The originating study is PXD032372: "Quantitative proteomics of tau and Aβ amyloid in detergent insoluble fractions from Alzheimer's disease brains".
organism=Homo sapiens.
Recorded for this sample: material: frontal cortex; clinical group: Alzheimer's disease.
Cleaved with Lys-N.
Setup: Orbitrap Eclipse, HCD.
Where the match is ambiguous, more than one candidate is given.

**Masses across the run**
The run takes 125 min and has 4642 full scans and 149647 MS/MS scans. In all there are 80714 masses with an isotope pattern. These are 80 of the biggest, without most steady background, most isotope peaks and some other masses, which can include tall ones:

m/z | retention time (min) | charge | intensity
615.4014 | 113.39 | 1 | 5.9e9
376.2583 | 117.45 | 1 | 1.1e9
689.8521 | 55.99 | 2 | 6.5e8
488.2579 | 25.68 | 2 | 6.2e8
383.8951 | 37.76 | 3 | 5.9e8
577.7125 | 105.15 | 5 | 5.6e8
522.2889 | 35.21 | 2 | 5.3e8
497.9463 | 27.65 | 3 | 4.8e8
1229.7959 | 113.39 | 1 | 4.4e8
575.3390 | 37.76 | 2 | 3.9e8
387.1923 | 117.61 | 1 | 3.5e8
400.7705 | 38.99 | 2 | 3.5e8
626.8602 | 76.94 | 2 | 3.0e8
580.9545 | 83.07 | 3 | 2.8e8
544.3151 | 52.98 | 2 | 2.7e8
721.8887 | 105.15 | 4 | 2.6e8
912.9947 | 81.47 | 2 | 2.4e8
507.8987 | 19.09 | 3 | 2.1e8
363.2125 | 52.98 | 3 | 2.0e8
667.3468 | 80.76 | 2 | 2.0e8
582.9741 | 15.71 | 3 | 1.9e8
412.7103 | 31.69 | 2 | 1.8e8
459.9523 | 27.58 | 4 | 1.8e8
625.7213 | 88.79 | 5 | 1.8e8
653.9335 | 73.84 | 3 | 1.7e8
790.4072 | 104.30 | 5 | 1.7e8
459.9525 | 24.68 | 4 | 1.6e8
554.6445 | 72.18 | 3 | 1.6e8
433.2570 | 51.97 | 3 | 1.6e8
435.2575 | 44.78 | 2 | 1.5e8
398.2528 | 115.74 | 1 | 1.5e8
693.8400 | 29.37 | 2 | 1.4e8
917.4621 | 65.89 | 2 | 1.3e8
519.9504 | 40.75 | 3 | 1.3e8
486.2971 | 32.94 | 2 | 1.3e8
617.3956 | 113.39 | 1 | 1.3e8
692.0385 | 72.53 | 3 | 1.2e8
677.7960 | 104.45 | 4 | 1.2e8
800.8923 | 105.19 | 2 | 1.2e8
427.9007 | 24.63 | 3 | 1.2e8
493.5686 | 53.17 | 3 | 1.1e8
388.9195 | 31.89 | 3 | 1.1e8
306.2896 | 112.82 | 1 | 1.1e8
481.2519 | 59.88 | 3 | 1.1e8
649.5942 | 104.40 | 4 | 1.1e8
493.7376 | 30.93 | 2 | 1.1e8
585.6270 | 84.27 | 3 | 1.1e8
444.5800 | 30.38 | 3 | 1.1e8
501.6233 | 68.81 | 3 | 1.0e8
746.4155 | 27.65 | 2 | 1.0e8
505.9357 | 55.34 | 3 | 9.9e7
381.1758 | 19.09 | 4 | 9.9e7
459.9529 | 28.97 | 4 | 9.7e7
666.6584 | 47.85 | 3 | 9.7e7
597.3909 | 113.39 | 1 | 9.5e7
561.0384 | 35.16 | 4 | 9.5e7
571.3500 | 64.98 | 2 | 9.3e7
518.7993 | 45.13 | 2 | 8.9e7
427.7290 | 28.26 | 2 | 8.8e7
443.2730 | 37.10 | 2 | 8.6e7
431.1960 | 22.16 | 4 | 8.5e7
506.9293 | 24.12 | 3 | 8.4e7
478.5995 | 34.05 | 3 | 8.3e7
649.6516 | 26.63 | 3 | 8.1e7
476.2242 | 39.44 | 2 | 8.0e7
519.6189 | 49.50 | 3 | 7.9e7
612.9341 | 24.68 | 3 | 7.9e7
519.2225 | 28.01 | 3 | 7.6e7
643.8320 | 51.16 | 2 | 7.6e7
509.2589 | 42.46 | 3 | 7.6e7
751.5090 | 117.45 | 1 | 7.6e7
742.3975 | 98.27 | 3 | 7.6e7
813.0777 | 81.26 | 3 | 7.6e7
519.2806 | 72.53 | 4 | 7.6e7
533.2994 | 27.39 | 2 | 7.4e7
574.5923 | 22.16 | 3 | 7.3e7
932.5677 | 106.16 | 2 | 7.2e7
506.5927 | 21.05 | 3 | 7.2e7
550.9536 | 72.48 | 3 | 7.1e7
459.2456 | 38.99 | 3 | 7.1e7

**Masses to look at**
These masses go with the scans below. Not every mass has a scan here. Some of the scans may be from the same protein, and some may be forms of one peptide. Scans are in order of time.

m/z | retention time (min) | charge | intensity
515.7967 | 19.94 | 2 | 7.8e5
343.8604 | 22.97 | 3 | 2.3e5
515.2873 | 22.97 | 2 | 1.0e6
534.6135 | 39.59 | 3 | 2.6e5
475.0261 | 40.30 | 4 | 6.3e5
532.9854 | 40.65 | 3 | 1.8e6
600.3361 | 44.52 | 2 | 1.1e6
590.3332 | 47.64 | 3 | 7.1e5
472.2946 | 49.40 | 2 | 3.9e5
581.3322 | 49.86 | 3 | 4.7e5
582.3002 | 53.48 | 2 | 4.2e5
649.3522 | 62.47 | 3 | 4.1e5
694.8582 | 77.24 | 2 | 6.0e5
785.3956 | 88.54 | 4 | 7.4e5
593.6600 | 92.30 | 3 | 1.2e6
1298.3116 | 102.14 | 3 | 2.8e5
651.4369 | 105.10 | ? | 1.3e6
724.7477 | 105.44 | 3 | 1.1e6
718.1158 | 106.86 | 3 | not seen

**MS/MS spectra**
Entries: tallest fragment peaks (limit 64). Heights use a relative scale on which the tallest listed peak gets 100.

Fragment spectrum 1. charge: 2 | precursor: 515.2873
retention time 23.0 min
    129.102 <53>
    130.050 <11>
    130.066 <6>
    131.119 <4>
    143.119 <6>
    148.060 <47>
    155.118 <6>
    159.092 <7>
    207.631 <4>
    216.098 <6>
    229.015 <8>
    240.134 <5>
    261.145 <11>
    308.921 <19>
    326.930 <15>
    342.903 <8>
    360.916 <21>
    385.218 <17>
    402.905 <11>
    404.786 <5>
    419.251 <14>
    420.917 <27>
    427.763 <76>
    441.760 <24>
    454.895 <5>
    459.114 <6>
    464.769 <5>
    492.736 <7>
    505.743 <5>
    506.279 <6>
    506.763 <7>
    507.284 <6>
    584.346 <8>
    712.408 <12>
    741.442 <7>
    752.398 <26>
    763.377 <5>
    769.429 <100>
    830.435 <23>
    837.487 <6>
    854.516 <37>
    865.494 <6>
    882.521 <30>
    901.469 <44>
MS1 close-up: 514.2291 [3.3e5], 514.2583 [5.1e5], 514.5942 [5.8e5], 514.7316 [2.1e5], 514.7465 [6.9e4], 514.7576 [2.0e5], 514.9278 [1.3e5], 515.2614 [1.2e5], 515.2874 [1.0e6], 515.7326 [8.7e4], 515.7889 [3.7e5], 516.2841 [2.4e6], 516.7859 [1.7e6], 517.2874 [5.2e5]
Sequence: KALRDAGGIE
Probability: 98%
Protein: Catenin delta-2 (CTNND2, Q9UQB3)
Fragment matches:
148.060	y1 +E
261.145	y2 +I
830.435	y8
901.469	y9 +A
584.346	b5
712.408	b7 +AG
769.429	b8 +G
385.218	b8++
882.521	b9 +I
441.760	b9++
130.050	y1-H2O
752.398	b8-NH3
865.494	b9-NH3
854.516	a9
506.279	precursor-H2O++

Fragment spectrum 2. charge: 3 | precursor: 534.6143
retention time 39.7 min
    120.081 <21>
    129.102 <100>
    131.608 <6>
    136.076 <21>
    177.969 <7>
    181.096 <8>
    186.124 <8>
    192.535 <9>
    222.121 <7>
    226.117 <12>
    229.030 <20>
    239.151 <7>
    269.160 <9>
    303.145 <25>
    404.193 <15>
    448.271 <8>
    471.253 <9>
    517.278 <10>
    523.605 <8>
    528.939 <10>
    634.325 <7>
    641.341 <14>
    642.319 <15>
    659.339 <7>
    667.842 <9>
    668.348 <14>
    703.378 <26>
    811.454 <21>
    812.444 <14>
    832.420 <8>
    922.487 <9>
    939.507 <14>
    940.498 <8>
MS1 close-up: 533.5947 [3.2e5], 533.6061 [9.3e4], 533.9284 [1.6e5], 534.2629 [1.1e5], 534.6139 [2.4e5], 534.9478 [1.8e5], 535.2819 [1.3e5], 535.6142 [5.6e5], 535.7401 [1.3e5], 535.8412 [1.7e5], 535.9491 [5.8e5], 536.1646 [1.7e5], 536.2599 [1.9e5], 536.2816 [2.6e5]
Sequence: KNLDGNKESVITHF
Probability: 99%
Protein: Tax1-binding protein 1 (TAX1BP1, Q86VP1)
Fragment matches:
303.145	y2 +HF
404.193	y3 +T
517.278	y4 +I
703.378	y6 +SV
832.420	y7 +E
471.253	b4
642.319	b6 +GN
226.117	b2-NH3
641.341	b12-H2O++
528.939	precursor-NH3+++
120.081	imm F

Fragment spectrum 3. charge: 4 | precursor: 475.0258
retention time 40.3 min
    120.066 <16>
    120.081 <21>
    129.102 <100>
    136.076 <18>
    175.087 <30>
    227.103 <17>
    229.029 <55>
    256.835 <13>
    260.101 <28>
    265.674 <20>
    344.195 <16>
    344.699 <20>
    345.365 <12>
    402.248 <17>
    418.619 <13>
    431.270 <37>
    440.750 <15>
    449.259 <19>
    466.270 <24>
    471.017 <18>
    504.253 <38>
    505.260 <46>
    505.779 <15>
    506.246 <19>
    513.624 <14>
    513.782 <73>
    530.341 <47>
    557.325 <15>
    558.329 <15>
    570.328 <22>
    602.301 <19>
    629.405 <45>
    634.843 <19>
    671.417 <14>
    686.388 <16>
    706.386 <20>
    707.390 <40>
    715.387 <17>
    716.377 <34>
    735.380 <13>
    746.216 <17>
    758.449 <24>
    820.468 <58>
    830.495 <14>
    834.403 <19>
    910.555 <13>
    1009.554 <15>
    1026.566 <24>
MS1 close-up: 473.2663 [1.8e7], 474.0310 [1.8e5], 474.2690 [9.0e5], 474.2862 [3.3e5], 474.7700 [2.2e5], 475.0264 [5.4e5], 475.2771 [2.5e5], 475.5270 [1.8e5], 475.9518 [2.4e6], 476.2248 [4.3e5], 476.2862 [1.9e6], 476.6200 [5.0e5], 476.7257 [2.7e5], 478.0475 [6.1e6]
Sequence: KIRQEEIEIEVVQRK
Probability: 99%
Protein: Flotillin-2 (FLOT2, Q14254)
Fragment matches:
431.270	y3 +QRK
530.341	y4 +V
265.674	y4++
629.405	y5 +V
758.449	y6 +E
557.325	y9++ +IEI
686.388	y11++ +EE
449.259	b7++
1026.566	b8 +E
513.782	b8++
570.328	b9++ +I
634.843	b10++ +E
129.102	y1-H2O
440.750	b7-NH3++
505.260	b8-NH3++

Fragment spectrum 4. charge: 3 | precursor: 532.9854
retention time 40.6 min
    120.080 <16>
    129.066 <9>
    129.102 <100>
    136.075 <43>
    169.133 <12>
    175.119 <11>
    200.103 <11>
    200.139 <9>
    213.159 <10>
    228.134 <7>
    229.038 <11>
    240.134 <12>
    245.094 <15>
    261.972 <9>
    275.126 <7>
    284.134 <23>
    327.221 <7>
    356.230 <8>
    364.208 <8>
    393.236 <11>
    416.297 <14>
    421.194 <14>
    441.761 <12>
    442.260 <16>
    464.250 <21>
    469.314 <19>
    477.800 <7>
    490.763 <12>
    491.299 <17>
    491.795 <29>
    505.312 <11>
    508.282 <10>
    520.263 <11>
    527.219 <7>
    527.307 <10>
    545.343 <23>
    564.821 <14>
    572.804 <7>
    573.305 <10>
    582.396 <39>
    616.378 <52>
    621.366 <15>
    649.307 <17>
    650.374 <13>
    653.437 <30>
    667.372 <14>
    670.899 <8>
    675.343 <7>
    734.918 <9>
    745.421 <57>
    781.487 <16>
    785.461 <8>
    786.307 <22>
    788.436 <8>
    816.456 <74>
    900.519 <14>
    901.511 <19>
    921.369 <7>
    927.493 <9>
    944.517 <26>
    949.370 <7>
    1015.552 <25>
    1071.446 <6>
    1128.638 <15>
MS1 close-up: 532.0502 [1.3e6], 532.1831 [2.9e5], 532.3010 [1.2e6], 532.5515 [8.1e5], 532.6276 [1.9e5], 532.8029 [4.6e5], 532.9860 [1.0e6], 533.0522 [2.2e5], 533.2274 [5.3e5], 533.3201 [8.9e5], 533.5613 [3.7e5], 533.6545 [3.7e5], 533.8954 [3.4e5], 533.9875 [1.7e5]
Sequence: KQVLLAQAEAEKIR
Probability: 99%
Protein: Flotillin-2 (FLOT2, Q14254)
Fragment matches:
175.119	y1 +R
416.297	y3 +KI
545.343	y4 +E
616.378	y5 +A
745.421	y6 +E
816.456	y7 +A
944.517	y8 +Q
1015.552	y9 +A
508.282	y9++
1128.638	y10 +L
564.821	y10++
621.366	y11++ +L
670.899	y12++ +V
734.918	y13++ +Q
356.230	b3 +KQV
469.314	b4 +L
582.396	b5 +L
653.437	b6 +A
327.221	b6++
781.487	b7 +Q
200.139	y3-NH3++
364.208	y6-H2O++
927.493	y8-NH3
464.250	y8-NH3++
240.134	b2-NH3
120.080	b2-H2O++
527.307	precursor-NH3+++
200.103	internal-AQ
213.159	internal-VL
228.134	internal-QV

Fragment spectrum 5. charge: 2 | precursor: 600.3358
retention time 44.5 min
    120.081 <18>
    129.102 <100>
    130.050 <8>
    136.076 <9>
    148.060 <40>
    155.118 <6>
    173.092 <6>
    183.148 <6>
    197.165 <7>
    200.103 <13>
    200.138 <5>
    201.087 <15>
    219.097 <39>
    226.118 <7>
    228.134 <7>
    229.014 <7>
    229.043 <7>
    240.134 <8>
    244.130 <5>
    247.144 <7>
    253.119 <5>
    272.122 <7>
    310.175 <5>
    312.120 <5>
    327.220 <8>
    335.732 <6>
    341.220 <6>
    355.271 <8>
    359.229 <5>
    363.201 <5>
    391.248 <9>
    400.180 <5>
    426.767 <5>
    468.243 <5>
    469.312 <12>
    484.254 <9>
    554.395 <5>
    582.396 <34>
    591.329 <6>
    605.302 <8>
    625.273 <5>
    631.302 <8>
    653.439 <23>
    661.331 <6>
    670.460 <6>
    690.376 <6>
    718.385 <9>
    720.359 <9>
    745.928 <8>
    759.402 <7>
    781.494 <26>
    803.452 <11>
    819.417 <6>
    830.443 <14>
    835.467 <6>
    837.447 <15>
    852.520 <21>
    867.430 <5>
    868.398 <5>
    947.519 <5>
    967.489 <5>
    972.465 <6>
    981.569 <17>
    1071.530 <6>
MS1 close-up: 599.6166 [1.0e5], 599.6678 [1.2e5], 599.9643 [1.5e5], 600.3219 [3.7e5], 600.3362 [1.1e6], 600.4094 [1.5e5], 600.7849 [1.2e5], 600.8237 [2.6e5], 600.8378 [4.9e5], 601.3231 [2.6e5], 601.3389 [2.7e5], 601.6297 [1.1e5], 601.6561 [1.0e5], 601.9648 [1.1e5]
Against scan 4, this peptide measures about 397.28 Da lighter. Recurring here: scan 4's b4, b5, b6++ and b7. Shifted by that mass: scan 4's y4 to 148.060 (y1 here), y5 to 219.097 (y2 here).
Sequence: KQVLLAQAEAE
Probability: 99%
Protein: Flotillin-2 (FLOT2, Q14254)
Fragment matches:
148.060	y1 +E
219.097	y2 +A
469.312	b4
582.396	b5 +L
327.220	b6++ +A
781.494	b7 +Q
391.248	b7++
852.520	b8 +A
426.767	b8++
981.569	b9 +E
130.050	y1-H2O
201.087	y2-H2O
240.134	b2-NH3
591.329	precursor-H2O++
272.122	internal-AEA
341.220	internal-QVL
400.180	internal-AQAE

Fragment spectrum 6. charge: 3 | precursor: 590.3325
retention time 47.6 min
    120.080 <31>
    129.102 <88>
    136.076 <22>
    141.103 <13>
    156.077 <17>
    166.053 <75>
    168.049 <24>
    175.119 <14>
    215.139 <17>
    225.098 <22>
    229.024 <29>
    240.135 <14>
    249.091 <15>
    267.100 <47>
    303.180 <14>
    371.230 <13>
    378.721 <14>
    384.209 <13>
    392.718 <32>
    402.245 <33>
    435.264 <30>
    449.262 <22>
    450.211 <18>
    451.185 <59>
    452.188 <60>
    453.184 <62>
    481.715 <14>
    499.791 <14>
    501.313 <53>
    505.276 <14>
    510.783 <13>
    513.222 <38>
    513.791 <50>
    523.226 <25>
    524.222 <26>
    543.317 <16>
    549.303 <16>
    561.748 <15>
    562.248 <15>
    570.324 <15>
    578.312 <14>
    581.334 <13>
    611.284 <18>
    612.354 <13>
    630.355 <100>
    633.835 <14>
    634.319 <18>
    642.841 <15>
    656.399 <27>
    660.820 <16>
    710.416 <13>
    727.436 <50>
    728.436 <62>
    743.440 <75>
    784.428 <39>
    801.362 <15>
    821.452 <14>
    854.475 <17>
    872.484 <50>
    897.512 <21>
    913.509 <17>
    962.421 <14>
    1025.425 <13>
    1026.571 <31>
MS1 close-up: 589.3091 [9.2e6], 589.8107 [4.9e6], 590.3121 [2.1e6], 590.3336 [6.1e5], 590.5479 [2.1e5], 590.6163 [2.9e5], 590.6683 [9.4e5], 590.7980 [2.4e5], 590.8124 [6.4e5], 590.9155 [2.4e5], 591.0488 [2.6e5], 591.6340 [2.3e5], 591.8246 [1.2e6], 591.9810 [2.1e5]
Against scan 3, the neutral mass is about 128.10 Da lighter. Shared peaks include that scan's b7++ and b9++. Moved by the same mass: scan 3's y3 to 303.180 (y2 here), y4 to 402.245 (y3 here), y5 to 501.313 (y4 here), y6 to 630.355 (y5 here).
Sequence: KIRQEEIEIEVVQR
Probability: 99%
Protein: Flotillin-2 (FLOT2, Q14254)
Fragment matches:
175.119	y1 +R
303.180	y2 +Q
402.245	y3 +V
501.313	y4 +V
630.355	y5 +E
743.440	y6 +I
872.484	y7 +E
784.428	b6
392.718	b6++
897.512	b7 +I
449.262	b7++
570.324	b9++ +EI
612.354	y5-H2O
854.475	y7-H2O
384.209	b6-NH3++
Likely interfering peptide: KEITALAPSTM(ox), 2+, precursor 589.31. Ions: y1 166.053, y2 267.100, b3 371.230, y4 451.185, b5 543.317, b6 656.399, b7 727.436

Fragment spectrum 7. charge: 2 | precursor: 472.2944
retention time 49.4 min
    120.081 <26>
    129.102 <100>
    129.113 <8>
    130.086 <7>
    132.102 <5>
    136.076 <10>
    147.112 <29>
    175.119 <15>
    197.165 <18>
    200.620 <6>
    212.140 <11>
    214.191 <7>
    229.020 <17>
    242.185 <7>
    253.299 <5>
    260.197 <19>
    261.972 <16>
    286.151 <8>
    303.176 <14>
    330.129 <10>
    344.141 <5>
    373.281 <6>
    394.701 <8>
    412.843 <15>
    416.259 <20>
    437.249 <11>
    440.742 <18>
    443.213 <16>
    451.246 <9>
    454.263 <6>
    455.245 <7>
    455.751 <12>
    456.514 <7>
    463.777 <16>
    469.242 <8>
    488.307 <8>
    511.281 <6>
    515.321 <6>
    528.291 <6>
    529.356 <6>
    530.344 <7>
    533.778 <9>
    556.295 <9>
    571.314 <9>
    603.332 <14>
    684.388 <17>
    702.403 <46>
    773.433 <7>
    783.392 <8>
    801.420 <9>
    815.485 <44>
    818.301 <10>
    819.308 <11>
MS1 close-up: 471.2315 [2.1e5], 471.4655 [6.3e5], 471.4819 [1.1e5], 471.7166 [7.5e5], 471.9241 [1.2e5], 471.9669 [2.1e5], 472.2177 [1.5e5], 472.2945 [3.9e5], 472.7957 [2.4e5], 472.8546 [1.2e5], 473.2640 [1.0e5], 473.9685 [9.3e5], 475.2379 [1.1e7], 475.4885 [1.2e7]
Sequence: KLVDDILK
Probability: 99%
Protein: Ras-related protein Rab-12 (RAB12, Q6IQ22)
Fragment matches:
147.112	y1 +K
260.197	y2 +L
373.281	y3 +I
488.307	y4 +D
603.332	y5 +D
702.403	y6 +V
815.485	y7 +L
242.185	b2 +KL
571.314	b5 +VDD
684.388	b6 +I
129.102	y1-H2O
130.086	y1-NH3
214.191	a2
463.777	precursor-NH3++
330.129	internal-VDD
443.213	internal-LVDD

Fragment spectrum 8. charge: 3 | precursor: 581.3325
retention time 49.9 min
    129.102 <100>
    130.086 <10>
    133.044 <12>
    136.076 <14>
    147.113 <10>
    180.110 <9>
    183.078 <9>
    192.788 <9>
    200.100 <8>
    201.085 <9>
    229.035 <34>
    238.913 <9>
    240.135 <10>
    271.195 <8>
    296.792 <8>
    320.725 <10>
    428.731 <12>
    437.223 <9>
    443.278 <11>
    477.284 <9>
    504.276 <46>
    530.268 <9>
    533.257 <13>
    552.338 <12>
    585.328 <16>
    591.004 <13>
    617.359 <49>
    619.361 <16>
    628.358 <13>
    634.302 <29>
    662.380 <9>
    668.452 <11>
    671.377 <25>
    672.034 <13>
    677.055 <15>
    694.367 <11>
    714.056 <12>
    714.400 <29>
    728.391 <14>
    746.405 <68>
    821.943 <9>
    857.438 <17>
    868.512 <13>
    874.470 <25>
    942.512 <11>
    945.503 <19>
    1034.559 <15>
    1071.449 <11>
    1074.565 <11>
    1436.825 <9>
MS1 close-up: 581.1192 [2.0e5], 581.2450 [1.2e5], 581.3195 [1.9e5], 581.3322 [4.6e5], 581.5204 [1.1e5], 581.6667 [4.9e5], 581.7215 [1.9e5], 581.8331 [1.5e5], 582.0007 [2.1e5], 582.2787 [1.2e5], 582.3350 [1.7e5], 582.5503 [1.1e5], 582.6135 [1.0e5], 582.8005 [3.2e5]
Sequence: KKQIAVEAQEILRTD
Probability: 99%
Protein: Flotillin-2 (FLOT2, Q14254)
Fragment matches:
504.276	y4
617.359	y5 +I
746.405	y6 +E
874.470	y7 +Q
945.503	y8 +A
129.102	b2++ +KK
668.452	b6
868.512	b8 +EA
728.391	y6-H2O
857.438	y7-NH3
428.731	y7-H2O++
183.078	internal-EA-H2O
201.085	internal-EA

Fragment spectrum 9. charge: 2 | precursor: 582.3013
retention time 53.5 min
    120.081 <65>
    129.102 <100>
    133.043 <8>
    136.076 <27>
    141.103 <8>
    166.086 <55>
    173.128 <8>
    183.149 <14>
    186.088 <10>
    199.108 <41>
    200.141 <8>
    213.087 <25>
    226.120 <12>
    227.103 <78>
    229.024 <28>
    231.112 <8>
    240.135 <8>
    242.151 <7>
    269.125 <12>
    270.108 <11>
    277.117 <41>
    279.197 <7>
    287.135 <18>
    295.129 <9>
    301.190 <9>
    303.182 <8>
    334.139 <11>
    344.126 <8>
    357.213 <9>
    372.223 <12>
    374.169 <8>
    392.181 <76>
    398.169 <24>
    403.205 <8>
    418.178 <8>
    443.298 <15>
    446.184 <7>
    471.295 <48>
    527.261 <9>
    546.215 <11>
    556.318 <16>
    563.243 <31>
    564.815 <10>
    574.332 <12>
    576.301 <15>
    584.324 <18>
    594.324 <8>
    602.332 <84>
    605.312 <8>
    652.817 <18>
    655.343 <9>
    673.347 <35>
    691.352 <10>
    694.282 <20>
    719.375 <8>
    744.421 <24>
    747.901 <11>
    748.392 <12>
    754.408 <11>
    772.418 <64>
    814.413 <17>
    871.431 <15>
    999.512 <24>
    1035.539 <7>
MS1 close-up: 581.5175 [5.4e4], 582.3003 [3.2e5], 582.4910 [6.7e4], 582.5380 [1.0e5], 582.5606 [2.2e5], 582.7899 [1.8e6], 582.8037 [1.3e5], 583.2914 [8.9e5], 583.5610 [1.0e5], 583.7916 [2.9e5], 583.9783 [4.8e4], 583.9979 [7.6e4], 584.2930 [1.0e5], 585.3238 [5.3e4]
Sequence: KVESTGAVPEF
Probability: 98%
Protein: Hydroxysteroid dehydrogenase-like protein 2 (HSDL2, Q6YN16)
Fragment matches:
166.086	y1 +F
295.129	y2 +E
392.181	y3 +P
357.213	b3 +KVE
673.347	b7
772.418	b8 +V
277.117	y2-H2O
374.169	y3-H2O
655.343	b7-H2O
754.408	b8-H2O
744.421	a8
120.081	imm F
Likely interfering peptide: KATAVMPDGQF, 2+, precursor 582.79. Ions: b4 372.223, b5 471.295, y5 563.243, b6 602.332, y6 694.282, b8 814.413, b9 871.431

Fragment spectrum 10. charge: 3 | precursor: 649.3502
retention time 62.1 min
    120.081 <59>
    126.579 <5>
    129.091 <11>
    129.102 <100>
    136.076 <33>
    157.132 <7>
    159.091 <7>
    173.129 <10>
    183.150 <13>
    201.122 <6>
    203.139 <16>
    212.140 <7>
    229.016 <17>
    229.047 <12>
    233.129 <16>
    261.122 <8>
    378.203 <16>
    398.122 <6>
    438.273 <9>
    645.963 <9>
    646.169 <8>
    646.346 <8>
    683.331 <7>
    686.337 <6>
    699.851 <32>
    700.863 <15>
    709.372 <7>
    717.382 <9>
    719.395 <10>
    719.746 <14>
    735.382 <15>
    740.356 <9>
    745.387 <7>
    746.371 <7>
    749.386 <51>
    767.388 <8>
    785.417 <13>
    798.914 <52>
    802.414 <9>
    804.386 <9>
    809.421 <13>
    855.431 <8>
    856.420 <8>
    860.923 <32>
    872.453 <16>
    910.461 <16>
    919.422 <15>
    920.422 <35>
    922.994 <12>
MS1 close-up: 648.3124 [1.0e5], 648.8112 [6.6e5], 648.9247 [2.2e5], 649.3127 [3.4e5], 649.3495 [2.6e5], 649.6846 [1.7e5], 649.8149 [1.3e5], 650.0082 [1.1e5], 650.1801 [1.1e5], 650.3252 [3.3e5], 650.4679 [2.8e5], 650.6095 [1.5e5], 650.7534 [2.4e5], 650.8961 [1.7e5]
Sequence: KAEEQVQATRQEVVFLA
Probability: 90%
Protein: Tax1-binding protein 1 (TAX1BP1, Q86VP1)
Fragment matches:
203.139	y2 +LA
809.421	y14++
699.851	b12++
749.386	b13++ +V
798.914	b14++ +V
872.453	b15++ +F
120.081	imm F

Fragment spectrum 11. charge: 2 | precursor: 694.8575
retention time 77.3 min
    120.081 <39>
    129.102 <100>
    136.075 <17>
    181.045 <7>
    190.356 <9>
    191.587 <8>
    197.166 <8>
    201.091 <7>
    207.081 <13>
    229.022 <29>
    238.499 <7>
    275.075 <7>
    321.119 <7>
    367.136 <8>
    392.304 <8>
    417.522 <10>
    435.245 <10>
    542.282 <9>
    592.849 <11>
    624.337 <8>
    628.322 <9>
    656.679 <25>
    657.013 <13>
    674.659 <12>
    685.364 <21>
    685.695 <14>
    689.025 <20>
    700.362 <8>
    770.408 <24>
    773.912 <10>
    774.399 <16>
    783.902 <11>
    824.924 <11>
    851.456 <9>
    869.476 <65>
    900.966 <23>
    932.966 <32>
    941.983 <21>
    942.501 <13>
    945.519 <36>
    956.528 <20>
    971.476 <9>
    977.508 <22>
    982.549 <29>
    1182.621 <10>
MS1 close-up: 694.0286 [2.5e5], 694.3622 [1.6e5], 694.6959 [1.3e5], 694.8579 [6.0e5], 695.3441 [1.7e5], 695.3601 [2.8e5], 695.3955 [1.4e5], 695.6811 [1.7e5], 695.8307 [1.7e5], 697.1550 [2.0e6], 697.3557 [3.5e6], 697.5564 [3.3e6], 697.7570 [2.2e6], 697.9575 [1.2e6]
Sequence: KIGEAEAAVIEAMG
Probability: 90%
Protein: Flotillin-2 (FLOT2, Q14254)
Fragment matches:
207.081	y2 +MG
628.322	b6
770.408	b8 +AA
869.476	b9 +V
435.245	b9++
982.549	b10 +I
1182.621	b12 +EA
851.456	b9-H2O

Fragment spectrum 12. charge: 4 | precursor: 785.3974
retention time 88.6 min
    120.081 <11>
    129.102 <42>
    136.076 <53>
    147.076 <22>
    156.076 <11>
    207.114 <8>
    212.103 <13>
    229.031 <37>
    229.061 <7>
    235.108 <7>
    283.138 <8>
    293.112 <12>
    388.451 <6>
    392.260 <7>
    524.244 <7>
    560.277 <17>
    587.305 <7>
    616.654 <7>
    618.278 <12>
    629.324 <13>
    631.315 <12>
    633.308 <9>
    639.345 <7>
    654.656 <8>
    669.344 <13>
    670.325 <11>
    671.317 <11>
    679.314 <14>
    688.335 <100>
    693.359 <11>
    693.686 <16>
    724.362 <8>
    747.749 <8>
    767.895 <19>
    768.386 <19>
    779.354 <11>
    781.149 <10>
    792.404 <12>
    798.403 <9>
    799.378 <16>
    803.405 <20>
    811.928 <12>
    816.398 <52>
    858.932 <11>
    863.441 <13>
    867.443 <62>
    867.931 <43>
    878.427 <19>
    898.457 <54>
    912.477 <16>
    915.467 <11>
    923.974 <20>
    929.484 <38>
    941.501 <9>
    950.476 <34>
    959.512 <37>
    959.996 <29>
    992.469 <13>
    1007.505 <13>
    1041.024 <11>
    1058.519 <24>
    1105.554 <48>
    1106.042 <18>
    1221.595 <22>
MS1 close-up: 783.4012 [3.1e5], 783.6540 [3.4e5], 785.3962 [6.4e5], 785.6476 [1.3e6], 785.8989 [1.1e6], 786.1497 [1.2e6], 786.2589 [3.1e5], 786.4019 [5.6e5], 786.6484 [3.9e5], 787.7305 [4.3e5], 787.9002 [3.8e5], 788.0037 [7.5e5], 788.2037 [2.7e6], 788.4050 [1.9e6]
Sequence: KSAFSEEVNIKTAEAQLAYELQGAREQQ
Probability: 99%
Protein: Flotillin-2 (FLOT2, Q14254)
Fragment matches:
147.076	y1 +Q
560.277	y4 +REQ
631.315	y5 +A
688.335	y6 +G
816.398	y7 +Q
929.484	y8 +L
1058.519	y9 +E
1221.595	y10 +Y
779.354	b7
878.427	b8 +V
992.469	b9 +N
1105.554	b10 +I
767.895	b14++
803.405	b15++ +A
867.443	b16++ +Q
923.974	b17++ +L
959.512	b18++ +A
1041.024	b19++ +Y
912.477	b25+++
670.325	y6-H2O
671.317	y6-NH3
799.378	y7-NH3
858.932	b16-NH3++
915.467	b17-NH3++
950.476	b18-H2O++
781.149	precursor-NH3++++
207.114	internal-FS-CO
235.108	internal-FS
293.112	internal-YE
120.081	imm F
136.076	imm Y

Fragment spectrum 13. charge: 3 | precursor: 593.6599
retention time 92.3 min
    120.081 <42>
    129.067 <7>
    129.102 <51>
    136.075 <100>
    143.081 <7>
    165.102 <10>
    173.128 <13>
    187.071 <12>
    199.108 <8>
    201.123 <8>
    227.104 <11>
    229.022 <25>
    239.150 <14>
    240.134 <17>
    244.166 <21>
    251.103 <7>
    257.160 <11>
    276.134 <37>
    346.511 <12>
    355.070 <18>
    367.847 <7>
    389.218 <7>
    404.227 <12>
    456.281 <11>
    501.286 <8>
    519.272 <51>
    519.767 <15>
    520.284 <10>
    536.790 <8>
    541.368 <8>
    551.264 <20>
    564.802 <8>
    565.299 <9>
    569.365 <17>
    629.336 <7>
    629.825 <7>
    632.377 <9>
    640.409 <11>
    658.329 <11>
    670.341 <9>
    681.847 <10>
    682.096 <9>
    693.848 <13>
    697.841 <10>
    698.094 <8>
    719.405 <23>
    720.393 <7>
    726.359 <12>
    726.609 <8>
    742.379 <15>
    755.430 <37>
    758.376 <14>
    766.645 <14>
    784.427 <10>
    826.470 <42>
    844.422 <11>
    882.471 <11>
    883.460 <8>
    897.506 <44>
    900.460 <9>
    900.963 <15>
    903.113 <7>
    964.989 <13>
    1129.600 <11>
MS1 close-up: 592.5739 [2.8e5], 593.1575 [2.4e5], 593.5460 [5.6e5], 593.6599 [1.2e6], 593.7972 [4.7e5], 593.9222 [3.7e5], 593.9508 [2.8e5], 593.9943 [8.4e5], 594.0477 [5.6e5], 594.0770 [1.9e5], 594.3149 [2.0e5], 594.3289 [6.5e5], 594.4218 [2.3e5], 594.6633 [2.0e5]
Sequence: KVDIIADAAYSIFQKP
Probability: 99%
Protein: Hydroxysteroid dehydrogenase-like protein 2 (HSDL2, Q6YN16)
Fragment matches:
244.166	y2 +KP
632.377	y5 +IFQ
719.405	y6 +S
882.471	y7 +Y
456.281	b4
569.365	b5 +I
640.409	b6 +A
755.430	b7 +D
826.470	b8 +A
897.506	b9 +A
565.299	b11-H2O++
541.368	a5
389.218	internal-IFQ
404.227	internal-FQK
120.081	imm F
136.075	imm Y

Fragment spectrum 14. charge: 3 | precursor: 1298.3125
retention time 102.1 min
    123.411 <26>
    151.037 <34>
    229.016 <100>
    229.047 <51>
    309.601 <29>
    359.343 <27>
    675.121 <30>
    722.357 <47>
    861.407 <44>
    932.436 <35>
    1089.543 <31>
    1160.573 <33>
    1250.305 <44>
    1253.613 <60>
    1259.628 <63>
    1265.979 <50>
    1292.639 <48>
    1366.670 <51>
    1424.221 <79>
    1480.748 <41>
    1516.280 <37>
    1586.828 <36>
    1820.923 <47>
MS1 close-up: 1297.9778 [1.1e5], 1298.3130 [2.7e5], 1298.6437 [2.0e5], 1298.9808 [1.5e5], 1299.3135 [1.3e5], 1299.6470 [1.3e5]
Sequence: KEVNENFAIDLIAEQPVSEVETRVIAC(cam)DGGGGALGHP via the M+1 peak
Probability: 60%
Protein: NADH dehydrogenase [ubiquinone] iron-sulfur protein 6, mitochondrial (NDUFS6, O75380), if the peptide is right
Fragment matches:
722.357	y9
1089.543	y22++
1253.613	y25++ +AEQ
1366.670	y27++ +LI
1424.221	y28++ +D
1480.748	y29++ +I
1516.280	y30++ +A
861.407	b7
932.436	b8 +A
1160.573	b10 +ID
1586.828	b14

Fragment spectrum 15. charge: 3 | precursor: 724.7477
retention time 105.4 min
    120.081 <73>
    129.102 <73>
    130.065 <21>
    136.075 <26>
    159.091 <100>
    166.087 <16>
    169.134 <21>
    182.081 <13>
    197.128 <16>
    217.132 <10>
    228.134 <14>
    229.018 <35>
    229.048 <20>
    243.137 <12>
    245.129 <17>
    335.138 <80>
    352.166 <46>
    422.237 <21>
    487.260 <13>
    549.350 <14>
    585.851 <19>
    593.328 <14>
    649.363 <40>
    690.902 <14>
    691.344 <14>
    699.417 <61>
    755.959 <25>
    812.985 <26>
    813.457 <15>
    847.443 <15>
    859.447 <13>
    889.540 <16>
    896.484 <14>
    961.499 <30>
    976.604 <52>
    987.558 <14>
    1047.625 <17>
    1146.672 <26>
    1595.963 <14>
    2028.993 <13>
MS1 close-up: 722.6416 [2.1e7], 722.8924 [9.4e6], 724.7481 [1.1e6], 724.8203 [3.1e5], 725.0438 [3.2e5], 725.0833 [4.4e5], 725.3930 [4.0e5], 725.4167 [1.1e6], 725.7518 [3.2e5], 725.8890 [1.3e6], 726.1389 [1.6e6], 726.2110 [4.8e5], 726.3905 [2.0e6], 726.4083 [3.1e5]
Sequence: KVAHILNISPPLNLNPVWF
Probability: 90%
Protein: Hydroxysteroid dehydrogenase-like protein 2 (HSDL2, Q6YN16)
Fragment matches:
166.087	y1 +F
352.166	y2 +W
549.350	b5
976.604	b9
585.851	b11++ +PP
699.417	b13++ +LN
755.959	b14++ +L
812.985	b15++ +N
690.902	b13-NH3++
169.134	internal-PV-CO
197.128	internal-PV
228.134	internal-LN
422.237	internal-PPLN
649.363	internal-PPLNLN
120.081	imm F
159.091	imm W

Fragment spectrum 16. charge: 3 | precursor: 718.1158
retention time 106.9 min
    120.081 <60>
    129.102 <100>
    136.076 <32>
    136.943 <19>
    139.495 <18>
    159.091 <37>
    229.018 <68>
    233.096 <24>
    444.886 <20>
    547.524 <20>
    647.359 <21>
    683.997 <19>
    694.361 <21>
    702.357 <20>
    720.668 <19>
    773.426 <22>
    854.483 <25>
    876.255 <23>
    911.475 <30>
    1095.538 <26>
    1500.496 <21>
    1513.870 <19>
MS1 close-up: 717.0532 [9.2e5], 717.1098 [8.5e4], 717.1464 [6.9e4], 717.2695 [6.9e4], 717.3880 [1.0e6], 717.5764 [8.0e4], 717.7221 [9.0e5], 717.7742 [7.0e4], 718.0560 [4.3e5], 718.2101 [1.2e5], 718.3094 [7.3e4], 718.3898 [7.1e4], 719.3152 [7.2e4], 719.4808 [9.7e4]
Sequence: no peptide assigned

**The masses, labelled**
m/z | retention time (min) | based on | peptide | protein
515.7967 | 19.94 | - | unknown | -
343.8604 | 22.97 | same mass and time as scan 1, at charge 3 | KALRDAGGIE | CTNND2
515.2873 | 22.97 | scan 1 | KALRDAGGIE | CTNND2
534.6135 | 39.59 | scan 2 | KNLDGNKESVITHF | TAX1BP1
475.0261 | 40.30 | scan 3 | KIRQEEIEIEVVQRK | FLOT2
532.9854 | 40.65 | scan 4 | KQVLLAQAEAEKIR | FLOT2
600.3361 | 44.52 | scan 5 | KQVLLAQAEAE | FLOT2
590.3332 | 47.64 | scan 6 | KIRQEEIEIEVVQR | FLOT2
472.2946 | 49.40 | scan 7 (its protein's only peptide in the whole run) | KLVDDILK | RAB12 (rests on one peptide)
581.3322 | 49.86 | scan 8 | KKQIAVEAQEILRTD | FLOT2
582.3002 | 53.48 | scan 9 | KVESTGAVPEF | HSDL2
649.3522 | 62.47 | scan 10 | KAEEQVQATRQEVVFLA | TAX1BP1
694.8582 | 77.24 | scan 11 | KIGEAEAAVIEAMG | FLOT2
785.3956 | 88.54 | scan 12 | KSAFSEEVNIKTAEAQLAYELQGAREQQ | FLOT2
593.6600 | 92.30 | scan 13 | KVDIIADAAYSIFQKP | HSDL2
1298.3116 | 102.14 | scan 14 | KEVNENFAIDLIAEQPVSEVETRVIAC(cam)DGGGGALGHP via the M+1 peak (uncertain) | NDUFS6, if the peptide is right
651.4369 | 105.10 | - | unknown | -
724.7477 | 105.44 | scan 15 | KVAHILNISPPLNLNPVWF | HSDL2
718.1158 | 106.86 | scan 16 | unknown | -

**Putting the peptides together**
- Scans 2 and 10: 2 peptides of Tax1-binding protein 1 (TAX1BP1, Q86VP1). These scans cover residues 305-318 and 358-374 of its 789 residues.
- Scans 3, 4, 5, 6, 8, 11 and 12: 7 peptides of Flotillin-2 (FLOT2, Q14254). These scans cover residues 223-279 and 307-334 of its 428 residues.
- Scans 9, 13 and 15: 3 peptides of Hydroxysteroid dehydrogenase-like protein 2 (HSDL2, Q6YN16). These scans cover residues 144-162, 220-235 and 284-294 of its 418 residues.